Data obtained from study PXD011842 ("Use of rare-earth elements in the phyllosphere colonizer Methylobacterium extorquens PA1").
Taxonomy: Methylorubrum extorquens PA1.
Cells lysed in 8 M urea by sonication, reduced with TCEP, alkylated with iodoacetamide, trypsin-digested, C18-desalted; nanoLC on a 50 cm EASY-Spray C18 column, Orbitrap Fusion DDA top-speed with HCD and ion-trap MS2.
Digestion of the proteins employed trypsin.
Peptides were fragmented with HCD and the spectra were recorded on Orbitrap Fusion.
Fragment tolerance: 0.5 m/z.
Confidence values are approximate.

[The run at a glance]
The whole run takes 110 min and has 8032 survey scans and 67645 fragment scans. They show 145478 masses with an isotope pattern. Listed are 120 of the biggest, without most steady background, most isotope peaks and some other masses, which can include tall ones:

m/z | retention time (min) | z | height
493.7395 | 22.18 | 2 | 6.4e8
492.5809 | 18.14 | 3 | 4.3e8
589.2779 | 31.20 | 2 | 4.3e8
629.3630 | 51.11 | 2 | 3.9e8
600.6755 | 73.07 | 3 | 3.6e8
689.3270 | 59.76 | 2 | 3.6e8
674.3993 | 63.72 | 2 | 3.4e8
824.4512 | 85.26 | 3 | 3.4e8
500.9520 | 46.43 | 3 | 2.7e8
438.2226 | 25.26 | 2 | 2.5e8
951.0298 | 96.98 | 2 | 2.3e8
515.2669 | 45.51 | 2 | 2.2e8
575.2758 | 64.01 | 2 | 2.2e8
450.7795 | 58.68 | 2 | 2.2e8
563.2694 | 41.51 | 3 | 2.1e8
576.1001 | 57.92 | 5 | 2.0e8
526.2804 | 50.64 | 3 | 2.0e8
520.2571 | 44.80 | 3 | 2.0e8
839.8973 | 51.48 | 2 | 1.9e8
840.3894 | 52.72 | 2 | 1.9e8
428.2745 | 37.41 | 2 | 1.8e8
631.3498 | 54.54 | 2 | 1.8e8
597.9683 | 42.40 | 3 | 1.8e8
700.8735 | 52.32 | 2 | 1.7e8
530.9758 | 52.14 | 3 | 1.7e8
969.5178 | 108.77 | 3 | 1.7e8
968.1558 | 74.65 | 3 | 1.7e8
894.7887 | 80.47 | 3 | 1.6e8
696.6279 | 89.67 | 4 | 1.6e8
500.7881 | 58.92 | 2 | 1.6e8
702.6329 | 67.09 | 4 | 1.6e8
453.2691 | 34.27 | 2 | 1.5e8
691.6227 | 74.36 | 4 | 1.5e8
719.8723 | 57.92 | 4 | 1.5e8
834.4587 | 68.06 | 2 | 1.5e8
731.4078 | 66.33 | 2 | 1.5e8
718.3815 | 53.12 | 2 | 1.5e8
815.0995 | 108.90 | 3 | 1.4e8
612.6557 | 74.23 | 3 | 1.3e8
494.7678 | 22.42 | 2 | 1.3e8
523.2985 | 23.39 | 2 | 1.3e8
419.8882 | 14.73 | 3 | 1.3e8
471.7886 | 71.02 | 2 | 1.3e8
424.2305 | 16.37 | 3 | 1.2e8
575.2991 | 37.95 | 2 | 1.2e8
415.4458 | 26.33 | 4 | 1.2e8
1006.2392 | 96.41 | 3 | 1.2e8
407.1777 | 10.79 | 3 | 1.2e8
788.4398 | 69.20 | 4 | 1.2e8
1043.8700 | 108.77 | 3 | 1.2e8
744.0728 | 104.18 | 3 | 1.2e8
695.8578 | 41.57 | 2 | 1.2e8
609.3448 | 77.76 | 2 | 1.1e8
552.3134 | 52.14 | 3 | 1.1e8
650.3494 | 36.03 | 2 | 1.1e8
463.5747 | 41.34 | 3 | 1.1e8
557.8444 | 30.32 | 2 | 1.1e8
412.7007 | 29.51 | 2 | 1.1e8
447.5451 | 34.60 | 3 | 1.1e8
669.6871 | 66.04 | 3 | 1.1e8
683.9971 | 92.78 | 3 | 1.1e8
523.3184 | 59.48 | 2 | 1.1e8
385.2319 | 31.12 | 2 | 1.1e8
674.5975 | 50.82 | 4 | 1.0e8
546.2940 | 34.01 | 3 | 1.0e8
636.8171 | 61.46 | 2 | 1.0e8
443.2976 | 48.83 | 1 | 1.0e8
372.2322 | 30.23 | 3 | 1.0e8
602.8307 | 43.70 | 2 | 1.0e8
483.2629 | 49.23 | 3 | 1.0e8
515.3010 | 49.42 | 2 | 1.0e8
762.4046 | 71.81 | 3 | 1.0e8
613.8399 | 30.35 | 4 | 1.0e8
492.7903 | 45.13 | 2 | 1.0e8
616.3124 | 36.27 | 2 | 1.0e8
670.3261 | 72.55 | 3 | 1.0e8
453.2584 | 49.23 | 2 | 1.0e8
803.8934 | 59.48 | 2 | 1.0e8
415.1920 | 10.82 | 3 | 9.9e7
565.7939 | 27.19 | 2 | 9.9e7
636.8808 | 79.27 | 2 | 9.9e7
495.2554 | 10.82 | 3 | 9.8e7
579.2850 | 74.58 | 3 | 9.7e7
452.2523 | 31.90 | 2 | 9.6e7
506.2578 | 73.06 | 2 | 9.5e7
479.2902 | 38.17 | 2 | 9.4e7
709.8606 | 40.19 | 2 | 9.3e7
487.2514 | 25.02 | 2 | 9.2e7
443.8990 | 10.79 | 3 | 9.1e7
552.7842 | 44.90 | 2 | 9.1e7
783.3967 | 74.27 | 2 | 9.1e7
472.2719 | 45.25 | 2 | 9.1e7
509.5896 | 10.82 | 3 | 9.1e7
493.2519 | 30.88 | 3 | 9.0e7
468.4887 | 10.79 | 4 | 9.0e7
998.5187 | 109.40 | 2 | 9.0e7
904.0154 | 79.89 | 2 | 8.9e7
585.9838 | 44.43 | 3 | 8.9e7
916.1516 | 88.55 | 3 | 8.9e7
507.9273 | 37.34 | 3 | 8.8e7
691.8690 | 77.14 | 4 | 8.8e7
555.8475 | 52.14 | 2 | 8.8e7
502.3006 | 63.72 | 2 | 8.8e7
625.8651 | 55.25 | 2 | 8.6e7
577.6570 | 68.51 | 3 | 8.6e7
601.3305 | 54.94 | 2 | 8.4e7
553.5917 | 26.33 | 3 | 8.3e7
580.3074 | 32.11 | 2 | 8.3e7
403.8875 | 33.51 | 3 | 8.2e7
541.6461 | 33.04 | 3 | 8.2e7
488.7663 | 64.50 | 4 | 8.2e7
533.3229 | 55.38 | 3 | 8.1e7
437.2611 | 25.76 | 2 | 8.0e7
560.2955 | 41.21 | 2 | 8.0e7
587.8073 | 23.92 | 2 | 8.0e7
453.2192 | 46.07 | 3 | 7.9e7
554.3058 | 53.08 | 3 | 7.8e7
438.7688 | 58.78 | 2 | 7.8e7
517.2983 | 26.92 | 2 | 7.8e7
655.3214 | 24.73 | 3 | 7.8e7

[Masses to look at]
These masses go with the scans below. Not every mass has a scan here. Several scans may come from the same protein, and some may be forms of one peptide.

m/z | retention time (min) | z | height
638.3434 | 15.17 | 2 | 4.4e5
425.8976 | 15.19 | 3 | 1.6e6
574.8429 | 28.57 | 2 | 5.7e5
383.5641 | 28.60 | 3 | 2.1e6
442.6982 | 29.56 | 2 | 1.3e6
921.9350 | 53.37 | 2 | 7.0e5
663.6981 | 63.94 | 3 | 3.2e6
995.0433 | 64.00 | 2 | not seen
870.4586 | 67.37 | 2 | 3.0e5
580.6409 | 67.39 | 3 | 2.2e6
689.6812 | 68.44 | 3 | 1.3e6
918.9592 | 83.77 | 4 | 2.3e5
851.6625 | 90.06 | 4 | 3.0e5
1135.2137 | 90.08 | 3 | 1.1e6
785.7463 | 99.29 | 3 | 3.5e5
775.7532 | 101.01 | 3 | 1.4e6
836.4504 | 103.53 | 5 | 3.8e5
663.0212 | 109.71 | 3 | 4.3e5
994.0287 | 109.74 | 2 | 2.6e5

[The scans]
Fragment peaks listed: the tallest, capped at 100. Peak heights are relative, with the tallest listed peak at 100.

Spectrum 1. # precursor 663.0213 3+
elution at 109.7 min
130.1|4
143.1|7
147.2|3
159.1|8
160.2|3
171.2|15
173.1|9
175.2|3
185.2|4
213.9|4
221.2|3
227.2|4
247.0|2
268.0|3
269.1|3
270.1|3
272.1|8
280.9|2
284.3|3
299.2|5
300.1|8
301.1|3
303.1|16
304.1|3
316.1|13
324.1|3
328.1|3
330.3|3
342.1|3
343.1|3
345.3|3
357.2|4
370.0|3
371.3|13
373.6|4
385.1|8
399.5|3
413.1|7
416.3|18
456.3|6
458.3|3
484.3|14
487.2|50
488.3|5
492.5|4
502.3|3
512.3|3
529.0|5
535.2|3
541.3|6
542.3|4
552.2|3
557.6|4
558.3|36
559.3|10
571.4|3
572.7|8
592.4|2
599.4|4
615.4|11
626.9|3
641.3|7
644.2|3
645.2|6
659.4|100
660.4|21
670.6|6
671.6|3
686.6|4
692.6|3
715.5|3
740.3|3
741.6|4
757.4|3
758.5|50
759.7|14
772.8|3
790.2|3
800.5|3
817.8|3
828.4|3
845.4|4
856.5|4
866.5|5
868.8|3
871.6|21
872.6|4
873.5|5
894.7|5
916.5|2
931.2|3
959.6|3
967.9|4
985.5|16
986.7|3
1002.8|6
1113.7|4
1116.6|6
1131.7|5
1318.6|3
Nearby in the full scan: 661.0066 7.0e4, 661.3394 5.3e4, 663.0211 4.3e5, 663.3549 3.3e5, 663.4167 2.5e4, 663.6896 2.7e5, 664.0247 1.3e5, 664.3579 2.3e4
Interpreted peaks: 175.2 -> y1 +R | 303.1 -> y2 +Q | 416.3 -> y3 +I | 487.2 -> y4 +A | 558.3 -> y5 +A | 659.4 -> y6 +T | 758.5 -> y7 +V | 871.6 -> y8 +L | 1131.7 -> y10 +EM | 171.2 -> b2 +VA | 300.1 -> b3 +E | 371.3 -> b4 +A | 484.3 -> b5 +L | 856.5 -> b7 +WW | 985.5 -> b8 +E | 1116.6 -> b9 +M | 615.4 -> b10²⁺ +L | 541.3 -> y5-NH3 | 641.3 -> y6-H2O | 143.1 -> a2 | 272.1 -> a3 | 159.1 -> imm. W | 488.3 -> y4 iso1 | 559.3 -> y5 iso1 | 660.4 -> y6 iso1 | 872.6 -> y8 iso1
Top candidate: VAEALWWEMLVTAAIQR, probability 99%

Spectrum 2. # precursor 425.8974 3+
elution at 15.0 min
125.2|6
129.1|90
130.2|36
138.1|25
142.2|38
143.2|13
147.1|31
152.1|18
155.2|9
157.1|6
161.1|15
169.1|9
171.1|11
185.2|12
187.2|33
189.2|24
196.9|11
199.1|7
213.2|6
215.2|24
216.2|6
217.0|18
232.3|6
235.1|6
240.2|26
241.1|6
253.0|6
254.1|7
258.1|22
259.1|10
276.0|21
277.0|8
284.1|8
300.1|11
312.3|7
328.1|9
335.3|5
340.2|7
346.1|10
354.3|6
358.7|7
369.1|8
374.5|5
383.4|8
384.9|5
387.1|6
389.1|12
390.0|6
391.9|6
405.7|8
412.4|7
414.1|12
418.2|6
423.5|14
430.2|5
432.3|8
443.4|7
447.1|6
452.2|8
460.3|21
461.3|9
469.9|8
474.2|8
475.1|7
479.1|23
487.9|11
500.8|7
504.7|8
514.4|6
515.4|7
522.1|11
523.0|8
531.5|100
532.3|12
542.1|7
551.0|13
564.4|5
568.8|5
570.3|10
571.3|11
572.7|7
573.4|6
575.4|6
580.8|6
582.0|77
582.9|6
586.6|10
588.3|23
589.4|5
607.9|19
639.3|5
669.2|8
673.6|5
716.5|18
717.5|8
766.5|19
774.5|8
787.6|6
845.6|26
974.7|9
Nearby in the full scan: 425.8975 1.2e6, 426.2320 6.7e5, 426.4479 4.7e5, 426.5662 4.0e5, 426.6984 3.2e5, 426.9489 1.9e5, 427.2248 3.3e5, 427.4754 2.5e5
Interpreted peaks: 147.1 -> y1 +K | 276.0 -> y2 +E | 389.1 -> y3 +L | 460.3 -> y4 +A | 588.3 -> y5 +Q | 716.5 -> y6 +K | 358.7 -> y6²⁺ | 845.6 -> y7 +E | 423.5 -> y7²⁺ | 974.7 -> y8 +E | 487.9 -> y8²⁺ | 531.5 -> y9²⁺ +S | 582.0 -> y10²⁺ +T | 215.2 -> b2 +LT | 500.8 -> b9²⁺ | 129.1 -> y1-H2O | 258.1 -> y2-H2O | 284.1 -> b3-H2O | 187.2 -> a2 | 461.3 -> y4 iso1 | 589.4 -> y5 iso1 | 717.5 -> y6 iso1
Top candidate: LTSEEKQALEK, probability 99%

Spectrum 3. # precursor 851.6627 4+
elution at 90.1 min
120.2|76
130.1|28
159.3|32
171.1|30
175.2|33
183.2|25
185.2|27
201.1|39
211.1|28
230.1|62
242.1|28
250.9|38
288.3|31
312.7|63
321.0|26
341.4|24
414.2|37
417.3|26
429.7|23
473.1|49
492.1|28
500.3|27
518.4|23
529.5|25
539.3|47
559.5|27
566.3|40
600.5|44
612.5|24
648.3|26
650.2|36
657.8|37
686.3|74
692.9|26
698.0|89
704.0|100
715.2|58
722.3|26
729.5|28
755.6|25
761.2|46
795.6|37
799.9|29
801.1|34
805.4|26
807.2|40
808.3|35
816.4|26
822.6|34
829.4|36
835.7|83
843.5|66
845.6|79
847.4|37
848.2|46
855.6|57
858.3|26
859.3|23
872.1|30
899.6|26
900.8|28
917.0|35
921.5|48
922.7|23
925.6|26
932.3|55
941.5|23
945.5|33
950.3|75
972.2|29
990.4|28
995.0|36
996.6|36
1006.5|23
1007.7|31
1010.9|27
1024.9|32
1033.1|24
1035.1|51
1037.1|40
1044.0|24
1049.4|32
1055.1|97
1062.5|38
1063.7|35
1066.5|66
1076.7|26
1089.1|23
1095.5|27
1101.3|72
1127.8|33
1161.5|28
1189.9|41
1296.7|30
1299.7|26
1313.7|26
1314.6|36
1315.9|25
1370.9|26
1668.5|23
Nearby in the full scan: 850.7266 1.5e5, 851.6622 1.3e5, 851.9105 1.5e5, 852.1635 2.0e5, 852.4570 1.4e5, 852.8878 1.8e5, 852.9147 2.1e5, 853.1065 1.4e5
Interpreted peaks: 175.2 -> y1 +R | 539.3 -> y4 +HIN | 996.6 -> y9 | 1127.8 -> y10 +M | 1313.7 -> y12 +DA | 1370.9 -> y13 +G | 799.9 -> y15²⁺ +DL | 835.7 -> y16²⁺ +A | 899.6 -> y17²⁺ +Q | 1006.5 -> y19²⁺ +IT | 1055.1 -> y20²⁺ +P | 704.0 -> y20³⁺ | 171.1 -> b2 +AV | 341.4 -> b4 +GL | 1037.1 -> b20-H2O²⁺ | 950.3 -> y18²⁺ or y26³⁺ | 847.4 -> prec-H2O⁴⁺ | 120.2 -> imm. F
Top candidate: AVGLTNDTSC(cam)EFPITQADLGDAMGLSTVHINR, probability 99%

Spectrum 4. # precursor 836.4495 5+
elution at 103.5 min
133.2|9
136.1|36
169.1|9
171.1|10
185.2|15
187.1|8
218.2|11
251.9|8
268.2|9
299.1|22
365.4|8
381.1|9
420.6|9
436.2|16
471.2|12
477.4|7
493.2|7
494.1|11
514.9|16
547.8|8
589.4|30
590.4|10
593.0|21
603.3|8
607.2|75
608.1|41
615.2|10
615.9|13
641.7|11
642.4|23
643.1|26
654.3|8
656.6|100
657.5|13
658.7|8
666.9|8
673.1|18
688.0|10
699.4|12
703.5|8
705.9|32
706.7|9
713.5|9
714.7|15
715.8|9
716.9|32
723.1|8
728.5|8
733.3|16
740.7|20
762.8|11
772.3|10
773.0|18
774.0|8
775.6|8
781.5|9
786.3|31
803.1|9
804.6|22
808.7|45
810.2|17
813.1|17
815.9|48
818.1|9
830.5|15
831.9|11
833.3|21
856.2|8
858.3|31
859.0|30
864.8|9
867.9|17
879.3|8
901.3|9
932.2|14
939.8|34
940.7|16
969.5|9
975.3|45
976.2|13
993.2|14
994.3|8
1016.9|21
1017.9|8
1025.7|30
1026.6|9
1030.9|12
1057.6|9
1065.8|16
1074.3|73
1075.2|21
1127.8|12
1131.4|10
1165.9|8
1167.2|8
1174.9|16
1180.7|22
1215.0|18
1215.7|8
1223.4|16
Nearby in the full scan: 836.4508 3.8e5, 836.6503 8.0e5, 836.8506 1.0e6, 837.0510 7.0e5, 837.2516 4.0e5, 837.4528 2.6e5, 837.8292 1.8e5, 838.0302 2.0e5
Interpreted peaks: 218.2 -> y2 +AK | 365.4 -> y3 +F | 436.2 -> y4 +A | 673.1 -> y11²⁺ | 808.7 -> y14²⁺ +ASL | 975.3 -> y17²⁺ +AYV | 1025.7 -> y18²⁺ +T | 1074.3 -> y19²⁺ +P | 1131.4 -> y20²⁺ +N | 1174.9 -> y21²⁺ +S | 815.9 -> y22³⁺ +P | 171.1 -> b2 +AV | 514.9 -> b10²⁺ | 656.6 -> b13²⁺ +ALV | 705.9 -> b14²⁺ +V | 786.3 -> b15²⁺ +C(cam) | 1165.9 -> y21-H2O²⁺ | 589.4 -> b6-H2O | 607.2 -> b12²⁺ or b6 | 939.8 -> y16²⁺ or b27-H2O³⁺ | 136.1 -> imm. Y | 590.4 -> b6-H2O iso1
Top candidate: AVVHSIPKPVALVVC(cam)YPSNPTAYVASLDFYRDLVAFAK, probability 99%

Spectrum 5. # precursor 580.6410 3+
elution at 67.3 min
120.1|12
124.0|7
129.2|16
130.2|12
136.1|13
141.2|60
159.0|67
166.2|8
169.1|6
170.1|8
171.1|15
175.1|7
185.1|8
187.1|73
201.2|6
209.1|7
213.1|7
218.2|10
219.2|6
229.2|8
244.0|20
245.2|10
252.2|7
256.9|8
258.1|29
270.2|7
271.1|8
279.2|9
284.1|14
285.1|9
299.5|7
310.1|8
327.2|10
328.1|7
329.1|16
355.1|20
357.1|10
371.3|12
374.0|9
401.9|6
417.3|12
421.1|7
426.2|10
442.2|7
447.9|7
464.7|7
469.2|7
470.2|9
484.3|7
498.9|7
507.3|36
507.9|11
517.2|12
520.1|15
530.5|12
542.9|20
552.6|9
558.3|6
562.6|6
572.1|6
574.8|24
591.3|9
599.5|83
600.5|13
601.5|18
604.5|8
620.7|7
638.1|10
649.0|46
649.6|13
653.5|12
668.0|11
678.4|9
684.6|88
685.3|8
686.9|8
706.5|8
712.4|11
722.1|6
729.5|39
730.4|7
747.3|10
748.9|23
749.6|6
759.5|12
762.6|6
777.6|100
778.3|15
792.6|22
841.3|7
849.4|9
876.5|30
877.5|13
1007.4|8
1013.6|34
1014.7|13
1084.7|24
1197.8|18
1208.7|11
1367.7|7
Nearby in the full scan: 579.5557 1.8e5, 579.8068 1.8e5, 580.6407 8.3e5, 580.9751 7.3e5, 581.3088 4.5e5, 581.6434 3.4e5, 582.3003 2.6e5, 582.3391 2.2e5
Interpreted peaks: 218.2 -> y2 +AK | 417.3 -> y4 +AQ | 530.5 -> y5 +L | 601.5 -> y6 +A | 729.5 -> y7 +Q | 876.5 -> y8 +F | 1013.6 -> y9 +H | 507.3 -> y9²⁺ | 1084.7 -> y10 +A | 542.9 -> y10²⁺ | 1197.8 -> y11 +L | 599.5 -> y11²⁺ | 649.0 -> y12²⁺ +V | 1367.7 -> y13 +A | 684.6 -> y13²⁺ | 748.9 -> y14²⁺ +E | 777.6 -> y15²⁺ +G | 187.1 -> b2 +GE | 244.0 -> b3 +G | 129.2 -> y1-H2O | 201.2 -> y2-NH3 | 712.4 -> y7-NH3 | 169.1 -> b2-H2O | 426.2 -> b5-H2O | 653.5 -> b13-H2O²⁺ | 355.1 -> b4-H2O or b8-H2O²⁺ | 574.8 -> prec-H2O³⁺ | 120.1 -> imm. F | 730.4 -> y7 iso1 | 877.5 -> y8 iso1 | 1014.7 -> y9 iso1
Top candidate: GEGEAVLAHFQALAQAK, probability 99%

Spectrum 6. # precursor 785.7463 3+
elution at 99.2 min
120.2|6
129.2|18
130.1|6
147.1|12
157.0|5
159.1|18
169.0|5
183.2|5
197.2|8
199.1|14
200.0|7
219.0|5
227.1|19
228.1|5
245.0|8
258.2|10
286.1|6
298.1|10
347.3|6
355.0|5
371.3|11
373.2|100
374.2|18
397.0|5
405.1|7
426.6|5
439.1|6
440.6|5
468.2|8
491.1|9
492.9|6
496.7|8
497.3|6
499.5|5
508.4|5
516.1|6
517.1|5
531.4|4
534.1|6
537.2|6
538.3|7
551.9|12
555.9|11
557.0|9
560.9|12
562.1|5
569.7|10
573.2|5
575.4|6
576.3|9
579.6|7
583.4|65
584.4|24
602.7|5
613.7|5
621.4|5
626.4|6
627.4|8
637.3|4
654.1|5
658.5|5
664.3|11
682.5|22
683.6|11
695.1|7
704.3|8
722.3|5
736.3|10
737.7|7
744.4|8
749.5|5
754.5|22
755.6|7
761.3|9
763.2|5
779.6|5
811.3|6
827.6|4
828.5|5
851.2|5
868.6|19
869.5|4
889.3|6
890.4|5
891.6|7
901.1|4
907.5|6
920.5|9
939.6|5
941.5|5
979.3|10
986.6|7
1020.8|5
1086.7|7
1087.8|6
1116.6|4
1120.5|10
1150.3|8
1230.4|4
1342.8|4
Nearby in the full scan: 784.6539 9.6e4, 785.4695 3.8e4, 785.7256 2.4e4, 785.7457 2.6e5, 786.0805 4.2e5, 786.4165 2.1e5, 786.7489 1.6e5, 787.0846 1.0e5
Interpreted peaks: 147.1 -> y1 +K | 373.2 -> y3 +PE | 583.4 -> y5 +PI | 682.5 -> y6 +V | 868.6 -> y7 +W | 939.6 -> y8 +A | 1086.7 -> y9 +F | 754.5 -> b7 | 491.1 -> b9²⁺ +PE | 569.7 -> b11²⁺ +AS | 258.2 -> y2-H2O | 664.3 -> y6-H2O | 538.3 -> b5-H2O | 560.9 -> b11-H2O²⁺ | 129.2 -> b2 or y1-H2O | 120.2 -> imm. F | 159.1 -> imm. W | 374.2 -> y3 iso1 | 584.4 -> y5 iso1 | 683.6 -> y6 iso1 | 755.6 -> b7 iso1 | 869.5 -> y7 iso1 | 1087.8 -> y9 iso1
Top candidate: AGWKLPTPEASMFAWVPIPEK, probability 99%

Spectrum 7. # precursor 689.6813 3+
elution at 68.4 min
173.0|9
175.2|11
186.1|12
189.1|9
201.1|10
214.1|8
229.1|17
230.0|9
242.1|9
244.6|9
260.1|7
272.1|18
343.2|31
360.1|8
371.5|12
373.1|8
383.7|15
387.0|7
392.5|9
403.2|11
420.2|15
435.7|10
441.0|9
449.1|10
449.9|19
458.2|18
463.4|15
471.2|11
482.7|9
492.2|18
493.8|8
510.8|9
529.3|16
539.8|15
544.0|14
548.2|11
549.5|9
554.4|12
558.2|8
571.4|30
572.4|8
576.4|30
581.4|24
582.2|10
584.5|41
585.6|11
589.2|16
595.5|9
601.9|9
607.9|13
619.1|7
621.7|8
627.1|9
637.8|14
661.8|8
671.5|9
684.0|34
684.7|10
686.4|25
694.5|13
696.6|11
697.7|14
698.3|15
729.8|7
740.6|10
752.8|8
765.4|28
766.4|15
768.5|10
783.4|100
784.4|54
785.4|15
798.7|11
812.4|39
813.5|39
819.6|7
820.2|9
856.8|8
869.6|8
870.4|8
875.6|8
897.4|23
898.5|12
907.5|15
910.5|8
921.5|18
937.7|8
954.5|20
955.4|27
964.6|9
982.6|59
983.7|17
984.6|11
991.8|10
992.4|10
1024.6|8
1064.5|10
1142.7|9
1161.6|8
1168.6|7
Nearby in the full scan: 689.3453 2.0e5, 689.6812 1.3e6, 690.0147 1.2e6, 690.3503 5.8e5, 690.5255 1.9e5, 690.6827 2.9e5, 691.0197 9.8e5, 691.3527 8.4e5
Interpreted peaks: 175.2 -> y1 +R | 272.1 -> y2 +P | 343.2 -> y3 +A | 458.2 -> y4 +D | 571.4 -> y5 +L | 686.4 -> y6 +D | 783.4 -> y7 +P | 897.4 -> y8 +N | 954.5 -> y9 +G | 1142.7 -> y11 +GM | 856.8 -> y16²⁺ | 471.2 -> b5 | 584.5 -> b6 +I | 812.4 -> b8 +ID | 463.4 -> b9²⁺ +L | 982.6 -> b10 +G | 765.4 -> y7-H2O | 684.0 -> prec-H2O³⁺ | 572.4 -> y5 iso1 | 585.6 -> b6 iso1 | 766.4 -> y7-H2O iso1 | 784.4 -> y7 iso1 | 983.7 -> b10 iso1
Top candidate: ARGADIIDLGMGNPDLDAPR, probability 99%

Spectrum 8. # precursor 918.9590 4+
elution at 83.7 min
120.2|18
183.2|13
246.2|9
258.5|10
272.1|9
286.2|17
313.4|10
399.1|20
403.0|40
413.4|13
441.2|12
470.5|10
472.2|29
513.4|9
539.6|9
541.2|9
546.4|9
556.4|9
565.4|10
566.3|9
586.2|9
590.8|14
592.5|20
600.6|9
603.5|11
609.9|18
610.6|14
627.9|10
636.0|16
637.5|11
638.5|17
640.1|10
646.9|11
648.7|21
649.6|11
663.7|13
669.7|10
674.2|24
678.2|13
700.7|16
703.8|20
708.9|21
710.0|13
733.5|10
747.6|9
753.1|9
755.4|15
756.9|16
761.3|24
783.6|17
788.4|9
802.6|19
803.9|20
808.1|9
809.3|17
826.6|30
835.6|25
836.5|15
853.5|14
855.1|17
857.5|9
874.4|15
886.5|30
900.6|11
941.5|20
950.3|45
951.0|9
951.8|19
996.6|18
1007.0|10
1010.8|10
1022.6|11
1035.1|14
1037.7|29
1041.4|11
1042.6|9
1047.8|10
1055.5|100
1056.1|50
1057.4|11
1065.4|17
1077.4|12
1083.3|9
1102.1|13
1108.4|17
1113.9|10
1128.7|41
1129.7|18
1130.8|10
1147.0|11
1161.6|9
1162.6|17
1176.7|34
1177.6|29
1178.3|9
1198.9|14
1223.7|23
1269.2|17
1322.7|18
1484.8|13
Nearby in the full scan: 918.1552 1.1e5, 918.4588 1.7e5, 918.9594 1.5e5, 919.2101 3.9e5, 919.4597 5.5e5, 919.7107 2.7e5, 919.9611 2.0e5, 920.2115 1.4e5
Compared with scan 3, this peptide measures about 269.19 Da heavier. Shared peaks include scan 3's y9, y16²⁺ and y20²⁺.
Interpreted peaks: 638.5 -> y5 | 826.6 -> y7 +ST | 996.6 -> y9 +GL | 835.6 -> y16²⁺ | 1055.5 -> y20²⁺ | 413.4 -> b8²⁺ | 272.1 -> y2-NH3 | 950.3 -> y18²⁺ or y26³⁺ | 1128.7 -> b11 or y21²⁺ | 120.2 -> imm. F
Top candidate: LRAVGLTNDTSC(cam)EFPITQADLGDAMGLSTVHINR, probability 99%

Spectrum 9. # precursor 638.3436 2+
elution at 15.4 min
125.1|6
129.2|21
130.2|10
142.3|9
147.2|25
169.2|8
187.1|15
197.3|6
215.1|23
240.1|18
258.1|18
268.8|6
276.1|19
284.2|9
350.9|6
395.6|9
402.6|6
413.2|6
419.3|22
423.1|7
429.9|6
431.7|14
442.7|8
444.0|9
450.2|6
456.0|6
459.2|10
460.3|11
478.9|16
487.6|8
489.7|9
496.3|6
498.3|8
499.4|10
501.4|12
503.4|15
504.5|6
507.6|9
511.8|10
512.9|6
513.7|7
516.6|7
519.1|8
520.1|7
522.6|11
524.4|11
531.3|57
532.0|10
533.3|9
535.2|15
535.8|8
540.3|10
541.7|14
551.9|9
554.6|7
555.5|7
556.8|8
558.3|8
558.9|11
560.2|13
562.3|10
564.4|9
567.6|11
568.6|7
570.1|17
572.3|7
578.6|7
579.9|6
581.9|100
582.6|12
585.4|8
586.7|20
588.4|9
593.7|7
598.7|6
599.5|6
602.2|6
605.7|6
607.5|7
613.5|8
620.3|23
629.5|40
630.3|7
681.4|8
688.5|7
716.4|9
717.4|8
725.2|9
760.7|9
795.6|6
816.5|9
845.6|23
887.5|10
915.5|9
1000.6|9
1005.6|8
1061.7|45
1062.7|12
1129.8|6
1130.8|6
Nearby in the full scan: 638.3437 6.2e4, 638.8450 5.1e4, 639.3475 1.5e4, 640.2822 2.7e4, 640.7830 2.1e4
Same neutral mass as scan 2, in a different charge state and at about the same time. Recurring here: that scan's y1, y2, y4, y5, y6, y7, y9²⁺ and y10²⁺.
Interpreted peaks: 147.2 -> y1 +K | 276.1 -> y2 +E | 460.3 -> y4 +AL | 588.4 -> y5 +Q | 716.4 -> y6 +K | 845.6 -> y7 +E | 1061.7 -> y9 +SE | 531.3 -> y9²⁺ | 581.9 -> y10²⁺ +T | 215.1 -> b2 +LT | 560.2 -> b5 +SEE | 688.5 -> b6 +K | 816.5 -> b7 +Q | 887.5 -> b8 +A | 1000.6 -> b9 +L | 129.2 -> y1-H2O | 258.1 -> y2-H2O | 197.3 -> b2-H2O | 284.2 -> b3-H2O | 413.2 -> b4-H2O | 187.1 -> a2 | 629.5 -> prec-H2O²⁺ | 1062.7 -> y9 iso1
Top candidate: LTSEEKQALEK, probability 99%

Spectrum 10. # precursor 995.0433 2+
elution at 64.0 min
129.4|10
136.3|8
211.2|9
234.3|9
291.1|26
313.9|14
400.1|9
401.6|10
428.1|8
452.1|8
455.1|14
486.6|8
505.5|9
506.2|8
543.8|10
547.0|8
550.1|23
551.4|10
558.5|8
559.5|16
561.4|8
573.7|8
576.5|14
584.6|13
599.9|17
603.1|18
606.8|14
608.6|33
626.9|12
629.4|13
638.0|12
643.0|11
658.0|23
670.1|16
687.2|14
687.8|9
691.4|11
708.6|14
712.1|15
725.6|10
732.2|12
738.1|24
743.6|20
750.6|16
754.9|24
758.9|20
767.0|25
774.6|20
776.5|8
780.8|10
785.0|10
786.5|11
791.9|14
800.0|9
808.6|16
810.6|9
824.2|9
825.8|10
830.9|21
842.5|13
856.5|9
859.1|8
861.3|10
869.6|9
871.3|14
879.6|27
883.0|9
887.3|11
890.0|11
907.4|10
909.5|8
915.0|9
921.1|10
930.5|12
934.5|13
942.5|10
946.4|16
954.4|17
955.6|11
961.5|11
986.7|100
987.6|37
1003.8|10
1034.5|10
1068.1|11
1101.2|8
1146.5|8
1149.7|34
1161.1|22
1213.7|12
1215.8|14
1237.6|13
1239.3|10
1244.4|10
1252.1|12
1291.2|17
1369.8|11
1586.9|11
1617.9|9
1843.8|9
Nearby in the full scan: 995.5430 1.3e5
Interpreted peaks: 234.3 -> y2 +SK | 291.1 -> y3 +G | 505.5 -> y5 +TL | 576.5 -> y6 +A | 452.1 -> y9²⁺ +QVV | 1003.8 -> y10 +T | 608.6 -> y12²⁺ or b11²⁺ | 774.6 -> y8 or b7 | 1215.8 -> y12 or b11
Top candidate: RFGVSLNPDTQVVATLGSK, probability 99%

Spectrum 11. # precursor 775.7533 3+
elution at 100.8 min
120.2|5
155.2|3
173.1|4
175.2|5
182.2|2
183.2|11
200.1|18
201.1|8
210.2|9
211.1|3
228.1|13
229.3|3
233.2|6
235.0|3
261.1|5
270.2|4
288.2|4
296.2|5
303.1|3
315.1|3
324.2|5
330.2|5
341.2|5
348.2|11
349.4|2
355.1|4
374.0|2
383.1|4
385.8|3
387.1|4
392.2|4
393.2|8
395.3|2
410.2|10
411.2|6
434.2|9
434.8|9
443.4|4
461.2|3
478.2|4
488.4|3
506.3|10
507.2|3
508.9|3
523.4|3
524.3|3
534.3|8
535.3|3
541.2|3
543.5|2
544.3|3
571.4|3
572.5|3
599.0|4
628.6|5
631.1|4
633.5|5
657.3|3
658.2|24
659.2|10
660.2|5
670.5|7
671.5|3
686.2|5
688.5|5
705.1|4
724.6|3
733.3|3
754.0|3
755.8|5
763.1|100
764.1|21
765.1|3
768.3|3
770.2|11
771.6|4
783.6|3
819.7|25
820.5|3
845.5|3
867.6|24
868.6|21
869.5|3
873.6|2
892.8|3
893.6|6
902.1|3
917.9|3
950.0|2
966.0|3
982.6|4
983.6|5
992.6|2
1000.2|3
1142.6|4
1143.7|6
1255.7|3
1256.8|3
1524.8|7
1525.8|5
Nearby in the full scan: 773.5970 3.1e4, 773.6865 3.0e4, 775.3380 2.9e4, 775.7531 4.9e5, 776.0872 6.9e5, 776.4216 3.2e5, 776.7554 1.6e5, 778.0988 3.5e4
Interpreted peaks: 175.2 -> y1 +R | 288.2 -> y2 +L | 534.3 -> y4 +FV | 867.6 -> y7 +PHV | 434.2 -> y7²⁺ | 982.6 -> y8 +D | 1142.6 -> y9 +C(cam) | 1255.7 -> y10 +L | 628.6 -> y10²⁺ | 1524.8 -> y13 +PGD | 763.1 -> y13²⁺ | 819.7 -> y14²⁺ +L | 228.1 -> b2 +QV | 341.2 -> b3 +I | 688.5 -> b6 +SIF | 210.2 -> b2-H2O | 324.2 -> b3-NH3 | 410.2 -> b4-H2O | 523.4 -> b5-H2O | 524.3 -> b5-NH3 | 200.1 -> a2 | 120.2 -> imm. F | 535.3 -> y4 iso1 | 1256.8 -> y10 iso1 | 1525.8 -> y13 iso1
Top candidate: QVISIFLPGDLC(cam)DPHVFVLR, probability 99%

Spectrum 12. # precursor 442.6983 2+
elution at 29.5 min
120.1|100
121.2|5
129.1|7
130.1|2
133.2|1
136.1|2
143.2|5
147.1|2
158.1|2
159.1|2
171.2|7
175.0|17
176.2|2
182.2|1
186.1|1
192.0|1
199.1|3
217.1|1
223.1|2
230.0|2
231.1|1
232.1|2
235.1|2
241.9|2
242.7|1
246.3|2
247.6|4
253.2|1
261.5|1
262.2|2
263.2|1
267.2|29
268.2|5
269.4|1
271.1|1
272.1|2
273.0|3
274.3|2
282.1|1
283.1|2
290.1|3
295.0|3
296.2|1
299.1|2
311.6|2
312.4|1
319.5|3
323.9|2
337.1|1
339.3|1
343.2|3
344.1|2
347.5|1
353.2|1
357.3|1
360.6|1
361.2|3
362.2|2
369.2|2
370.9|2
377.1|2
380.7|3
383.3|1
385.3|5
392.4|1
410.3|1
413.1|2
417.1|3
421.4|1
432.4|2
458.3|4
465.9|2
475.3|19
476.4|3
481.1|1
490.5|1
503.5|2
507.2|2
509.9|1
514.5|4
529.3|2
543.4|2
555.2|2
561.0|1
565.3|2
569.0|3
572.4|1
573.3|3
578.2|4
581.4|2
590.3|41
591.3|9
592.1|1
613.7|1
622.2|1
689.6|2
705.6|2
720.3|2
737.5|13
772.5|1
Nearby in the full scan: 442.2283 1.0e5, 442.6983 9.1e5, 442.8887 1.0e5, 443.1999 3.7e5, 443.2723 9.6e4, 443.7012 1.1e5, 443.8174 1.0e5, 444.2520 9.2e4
Interpreted peaks: 175.0 -> y1 +R | 290.1 -> y2 +D | 361.2 -> y3 +A | 475.3 -> y4 +N | 590.3 -> y5 +D | 737.5 -> y6 +F | 295.0 -> b2 +FF | 343.2 -> y3-H2O | 458.3 -> y4-NH3 | 573.3 -> y5-NH3 | 720.3 -> y6-NH3 | 578.2 -> b5-NH3 | 267.2 -> a2 | 476.4 -> y4 iso1 | 591.3 -> y5 iso1
Top candidate: FFDNADR, probability 95%

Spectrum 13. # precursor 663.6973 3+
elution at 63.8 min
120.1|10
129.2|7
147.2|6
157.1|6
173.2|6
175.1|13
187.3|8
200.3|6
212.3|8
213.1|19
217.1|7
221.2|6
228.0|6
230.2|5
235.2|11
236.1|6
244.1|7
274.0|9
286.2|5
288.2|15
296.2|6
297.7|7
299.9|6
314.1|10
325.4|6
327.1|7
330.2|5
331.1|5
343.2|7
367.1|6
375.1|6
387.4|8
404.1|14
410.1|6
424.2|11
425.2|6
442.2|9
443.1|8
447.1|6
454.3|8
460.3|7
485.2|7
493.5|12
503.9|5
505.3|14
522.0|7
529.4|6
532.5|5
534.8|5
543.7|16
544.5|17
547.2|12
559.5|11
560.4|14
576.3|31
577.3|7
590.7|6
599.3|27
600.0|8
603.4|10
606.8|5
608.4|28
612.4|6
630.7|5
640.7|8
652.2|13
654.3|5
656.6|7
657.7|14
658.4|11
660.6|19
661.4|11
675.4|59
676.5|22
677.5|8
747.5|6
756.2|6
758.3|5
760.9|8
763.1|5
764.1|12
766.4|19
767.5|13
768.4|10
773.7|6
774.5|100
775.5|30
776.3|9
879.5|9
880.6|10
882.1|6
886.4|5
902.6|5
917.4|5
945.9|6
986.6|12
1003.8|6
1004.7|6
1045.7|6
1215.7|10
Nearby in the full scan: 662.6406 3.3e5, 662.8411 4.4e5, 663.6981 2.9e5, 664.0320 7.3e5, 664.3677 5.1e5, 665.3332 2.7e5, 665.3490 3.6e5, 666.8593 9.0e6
The same neutral mass as scan 10, in a different charge state and at about the same time. The peaks in common include scan 10's y5, y6 and y10.
Interpreted peaks: 147.2 -> y1 +K | 404.1 -> y4 +LGS | 505.3 -> y5 +T | 576.3 -> y6 +A | 675.4 -> y7 +V | 902.6 -> y9 +QV | 1003.8 -> y10 +T | 460.3 -> b4 | 547.2 -> b5 +S | 660.6 -> b6 +L | 986.6 -> b9 +NPD | 544.5 -> b10²⁺ +T | 286.2 -> b2-H2O | 343.2 -> b3-H2O | 442.2 -> b4-H2O | 529.4 -> b5-H2O | 599.3 -> b11-H2O²⁺ or y12-H2O²⁺ | 608.4 -> b11²⁺ or y12²⁺ | 774.5 -> y8 or b7 | 1215.7 -> y12 or b11 | 120.1 -> imm. F | 577.3 -> y6 iso1 | 676.5 -> y7 iso1
Top candidate: RFGVSLNPDTQVVATLGSK, probability 99%

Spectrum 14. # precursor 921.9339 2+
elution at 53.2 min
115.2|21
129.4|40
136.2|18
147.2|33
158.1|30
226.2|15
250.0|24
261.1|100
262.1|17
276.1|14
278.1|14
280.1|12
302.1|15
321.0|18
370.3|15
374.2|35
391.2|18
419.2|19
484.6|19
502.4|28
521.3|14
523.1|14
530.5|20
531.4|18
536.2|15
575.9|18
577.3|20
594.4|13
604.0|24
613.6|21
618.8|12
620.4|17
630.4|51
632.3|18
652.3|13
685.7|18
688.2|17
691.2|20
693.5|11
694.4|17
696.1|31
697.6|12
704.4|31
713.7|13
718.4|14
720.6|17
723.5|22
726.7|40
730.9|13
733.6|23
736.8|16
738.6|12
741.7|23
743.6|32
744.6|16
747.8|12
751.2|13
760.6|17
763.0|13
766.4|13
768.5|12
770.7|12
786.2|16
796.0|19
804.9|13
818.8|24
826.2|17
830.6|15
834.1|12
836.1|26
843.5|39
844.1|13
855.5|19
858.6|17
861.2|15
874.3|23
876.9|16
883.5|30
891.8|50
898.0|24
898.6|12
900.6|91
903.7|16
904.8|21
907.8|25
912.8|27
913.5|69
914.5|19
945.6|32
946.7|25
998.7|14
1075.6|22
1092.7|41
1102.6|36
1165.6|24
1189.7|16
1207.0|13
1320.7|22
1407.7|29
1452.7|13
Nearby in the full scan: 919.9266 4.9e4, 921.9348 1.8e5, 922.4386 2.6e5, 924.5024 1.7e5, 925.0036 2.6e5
Interpreted peaks: none
Top candidate: unknown

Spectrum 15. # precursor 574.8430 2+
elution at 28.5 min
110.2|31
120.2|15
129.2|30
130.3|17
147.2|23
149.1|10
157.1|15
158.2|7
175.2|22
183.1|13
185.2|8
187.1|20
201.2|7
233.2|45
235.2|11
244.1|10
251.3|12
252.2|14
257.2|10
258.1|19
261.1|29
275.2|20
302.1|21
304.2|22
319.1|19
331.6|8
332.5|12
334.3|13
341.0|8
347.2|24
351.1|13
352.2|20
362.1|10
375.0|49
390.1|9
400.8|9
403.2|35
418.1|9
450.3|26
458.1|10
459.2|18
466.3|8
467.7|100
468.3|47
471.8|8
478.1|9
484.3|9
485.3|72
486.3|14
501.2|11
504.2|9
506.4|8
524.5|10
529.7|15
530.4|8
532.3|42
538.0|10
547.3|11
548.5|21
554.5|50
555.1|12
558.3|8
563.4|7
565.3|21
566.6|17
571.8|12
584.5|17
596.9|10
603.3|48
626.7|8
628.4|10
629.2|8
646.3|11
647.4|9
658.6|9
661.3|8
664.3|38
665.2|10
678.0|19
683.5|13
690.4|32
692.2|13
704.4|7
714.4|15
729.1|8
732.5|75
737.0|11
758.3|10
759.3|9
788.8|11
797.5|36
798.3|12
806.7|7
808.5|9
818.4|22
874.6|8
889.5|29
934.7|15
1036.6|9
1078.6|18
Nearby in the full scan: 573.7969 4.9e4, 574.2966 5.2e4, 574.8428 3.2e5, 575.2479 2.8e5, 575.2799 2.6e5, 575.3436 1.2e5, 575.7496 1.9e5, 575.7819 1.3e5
Interpreted peaks: 147.2 -> y1 +K | 275.2 -> y2 +Q | 485.3 -> y4 +PL | 584.5 -> y5 +V | 683.5 -> y6 +V | 797.5 -> y7 +N | 934.7 -> y8 +H | 467.7 -> y8²⁺ | 524.5 -> y9²⁺ +L | 352.2 -> b3 +TLH | 466.3 -> b4 +N | 565.3 -> b5 +V | 664.3 -> b6 +V | 874.6 -> b8 +PL | 257.2 -> y2-H2O | 334.3 -> b3-H2O | 547.3 -> b5-H2O | 646.3 -> b6-H2O | 187.1 -> a2 | 110.2 -> imm. H | 486.3 -> y4 iso1 | 665.2 -> b6 iso1 | 798.3 -> y7 iso1
Top candidate: TLHNVVPLQK, probability 99%

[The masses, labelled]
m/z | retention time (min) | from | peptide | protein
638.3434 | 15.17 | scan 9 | LTSEEKQALEK | Crp/Fnr family transcriptional regulator (A0A1S1P8P8)
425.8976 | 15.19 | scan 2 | LTSEEKQALEK | Crp/Fnr family transcriptional regulator (A0A1S1P8P8)
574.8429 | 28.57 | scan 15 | TLHNVVPLQK | Aminotransferase (A0A1S1P5F4)
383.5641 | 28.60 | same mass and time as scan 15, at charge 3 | TLHNVVPLQK | Aminotransferase (A0A1S1P5F4)
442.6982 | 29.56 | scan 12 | FFDNADR | Aminotransferase (A0A1S1P5F4)
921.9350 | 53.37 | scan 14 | no label | -
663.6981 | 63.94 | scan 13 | RFGVSLNPDTQVVATLGSK | Aminotransferase (A0A1S1P5F4)
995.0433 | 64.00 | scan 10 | RFGVSLNPDTQVVATLGSK | Aminotransferase (A0A1S1P5F4)
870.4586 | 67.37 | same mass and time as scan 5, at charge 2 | GEGEAVLAHFQALAQAK | Phasin family protein (A0AAX3WL84)
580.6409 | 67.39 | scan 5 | GEGEAVLAHFQALAQAK | Phasin family protein (A0AAX3WL84)
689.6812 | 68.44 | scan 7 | ARGADIIDLGMGNPDLDAPR | Aminotransferase (A0A1S1P5F4)
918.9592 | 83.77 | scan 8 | LRAVGLTNDTSC(cam)EFPITQADLGDAMGLSTVHINR | Crp/Fnr family transcriptional regulator (A0A1S1P8P8)
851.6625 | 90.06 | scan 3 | AVGLTNDTSC(cam)EFPITQADLGDAMGLSTVHINR | Crp/Fnr family transcriptional regulator (A0A1S1P8P8)
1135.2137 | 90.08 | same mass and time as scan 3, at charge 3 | AVGLTNDTSC(cam)EFPITQADLGDAMGLSTVHINR | Crp/Fnr family transcriptional regulator (A0A1S1P8P8)
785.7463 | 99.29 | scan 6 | AGWKLPTPEASMFAWVPIPEK | Aminotransferase (A0A1S1P5F4)
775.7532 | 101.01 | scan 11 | QVISIFLPGDLC(cam)DPHVFVLR | Crp/Fnr family transcriptional regulator (A0A1S1P8P8)
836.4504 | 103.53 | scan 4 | AVVHSIPKPVALVVC(cam)YPSNPTAYVASLDFYRDLVAFAK | Aminotransferase (A0A1S1P5F4)
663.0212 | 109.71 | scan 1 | VAEALWWEMLVTAAIQR | Crp/Fnr family transcriptional regulator (A0A1S1P8P8)
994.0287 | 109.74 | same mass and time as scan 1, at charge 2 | VAEALWWEMLVTAAIQR | Crp/Fnr family transcriptional regulator (A0A1S1P8P8)

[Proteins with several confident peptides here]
- Scans 1, 2, 3, 8, 9 and 11: 5 peptides of Crp/Fnr family transcriptional regulator (BK022_05920, A0A1S1P8P8, Methylorubrum extorquens). These scans cover residues 15-25, 69-88, 120-136 and 162-195 of its 244 residues.
- Scans 4, 6, 7, 10, 12, 13 and 15: 6 peptides of Aminotransferase (BK022_11940, A0A1S1P5F4, Methylorubrum extorquens). These scans cover residues 27-46, 84-102, 158-195, 312-332 and 388-404 of its 406 residues.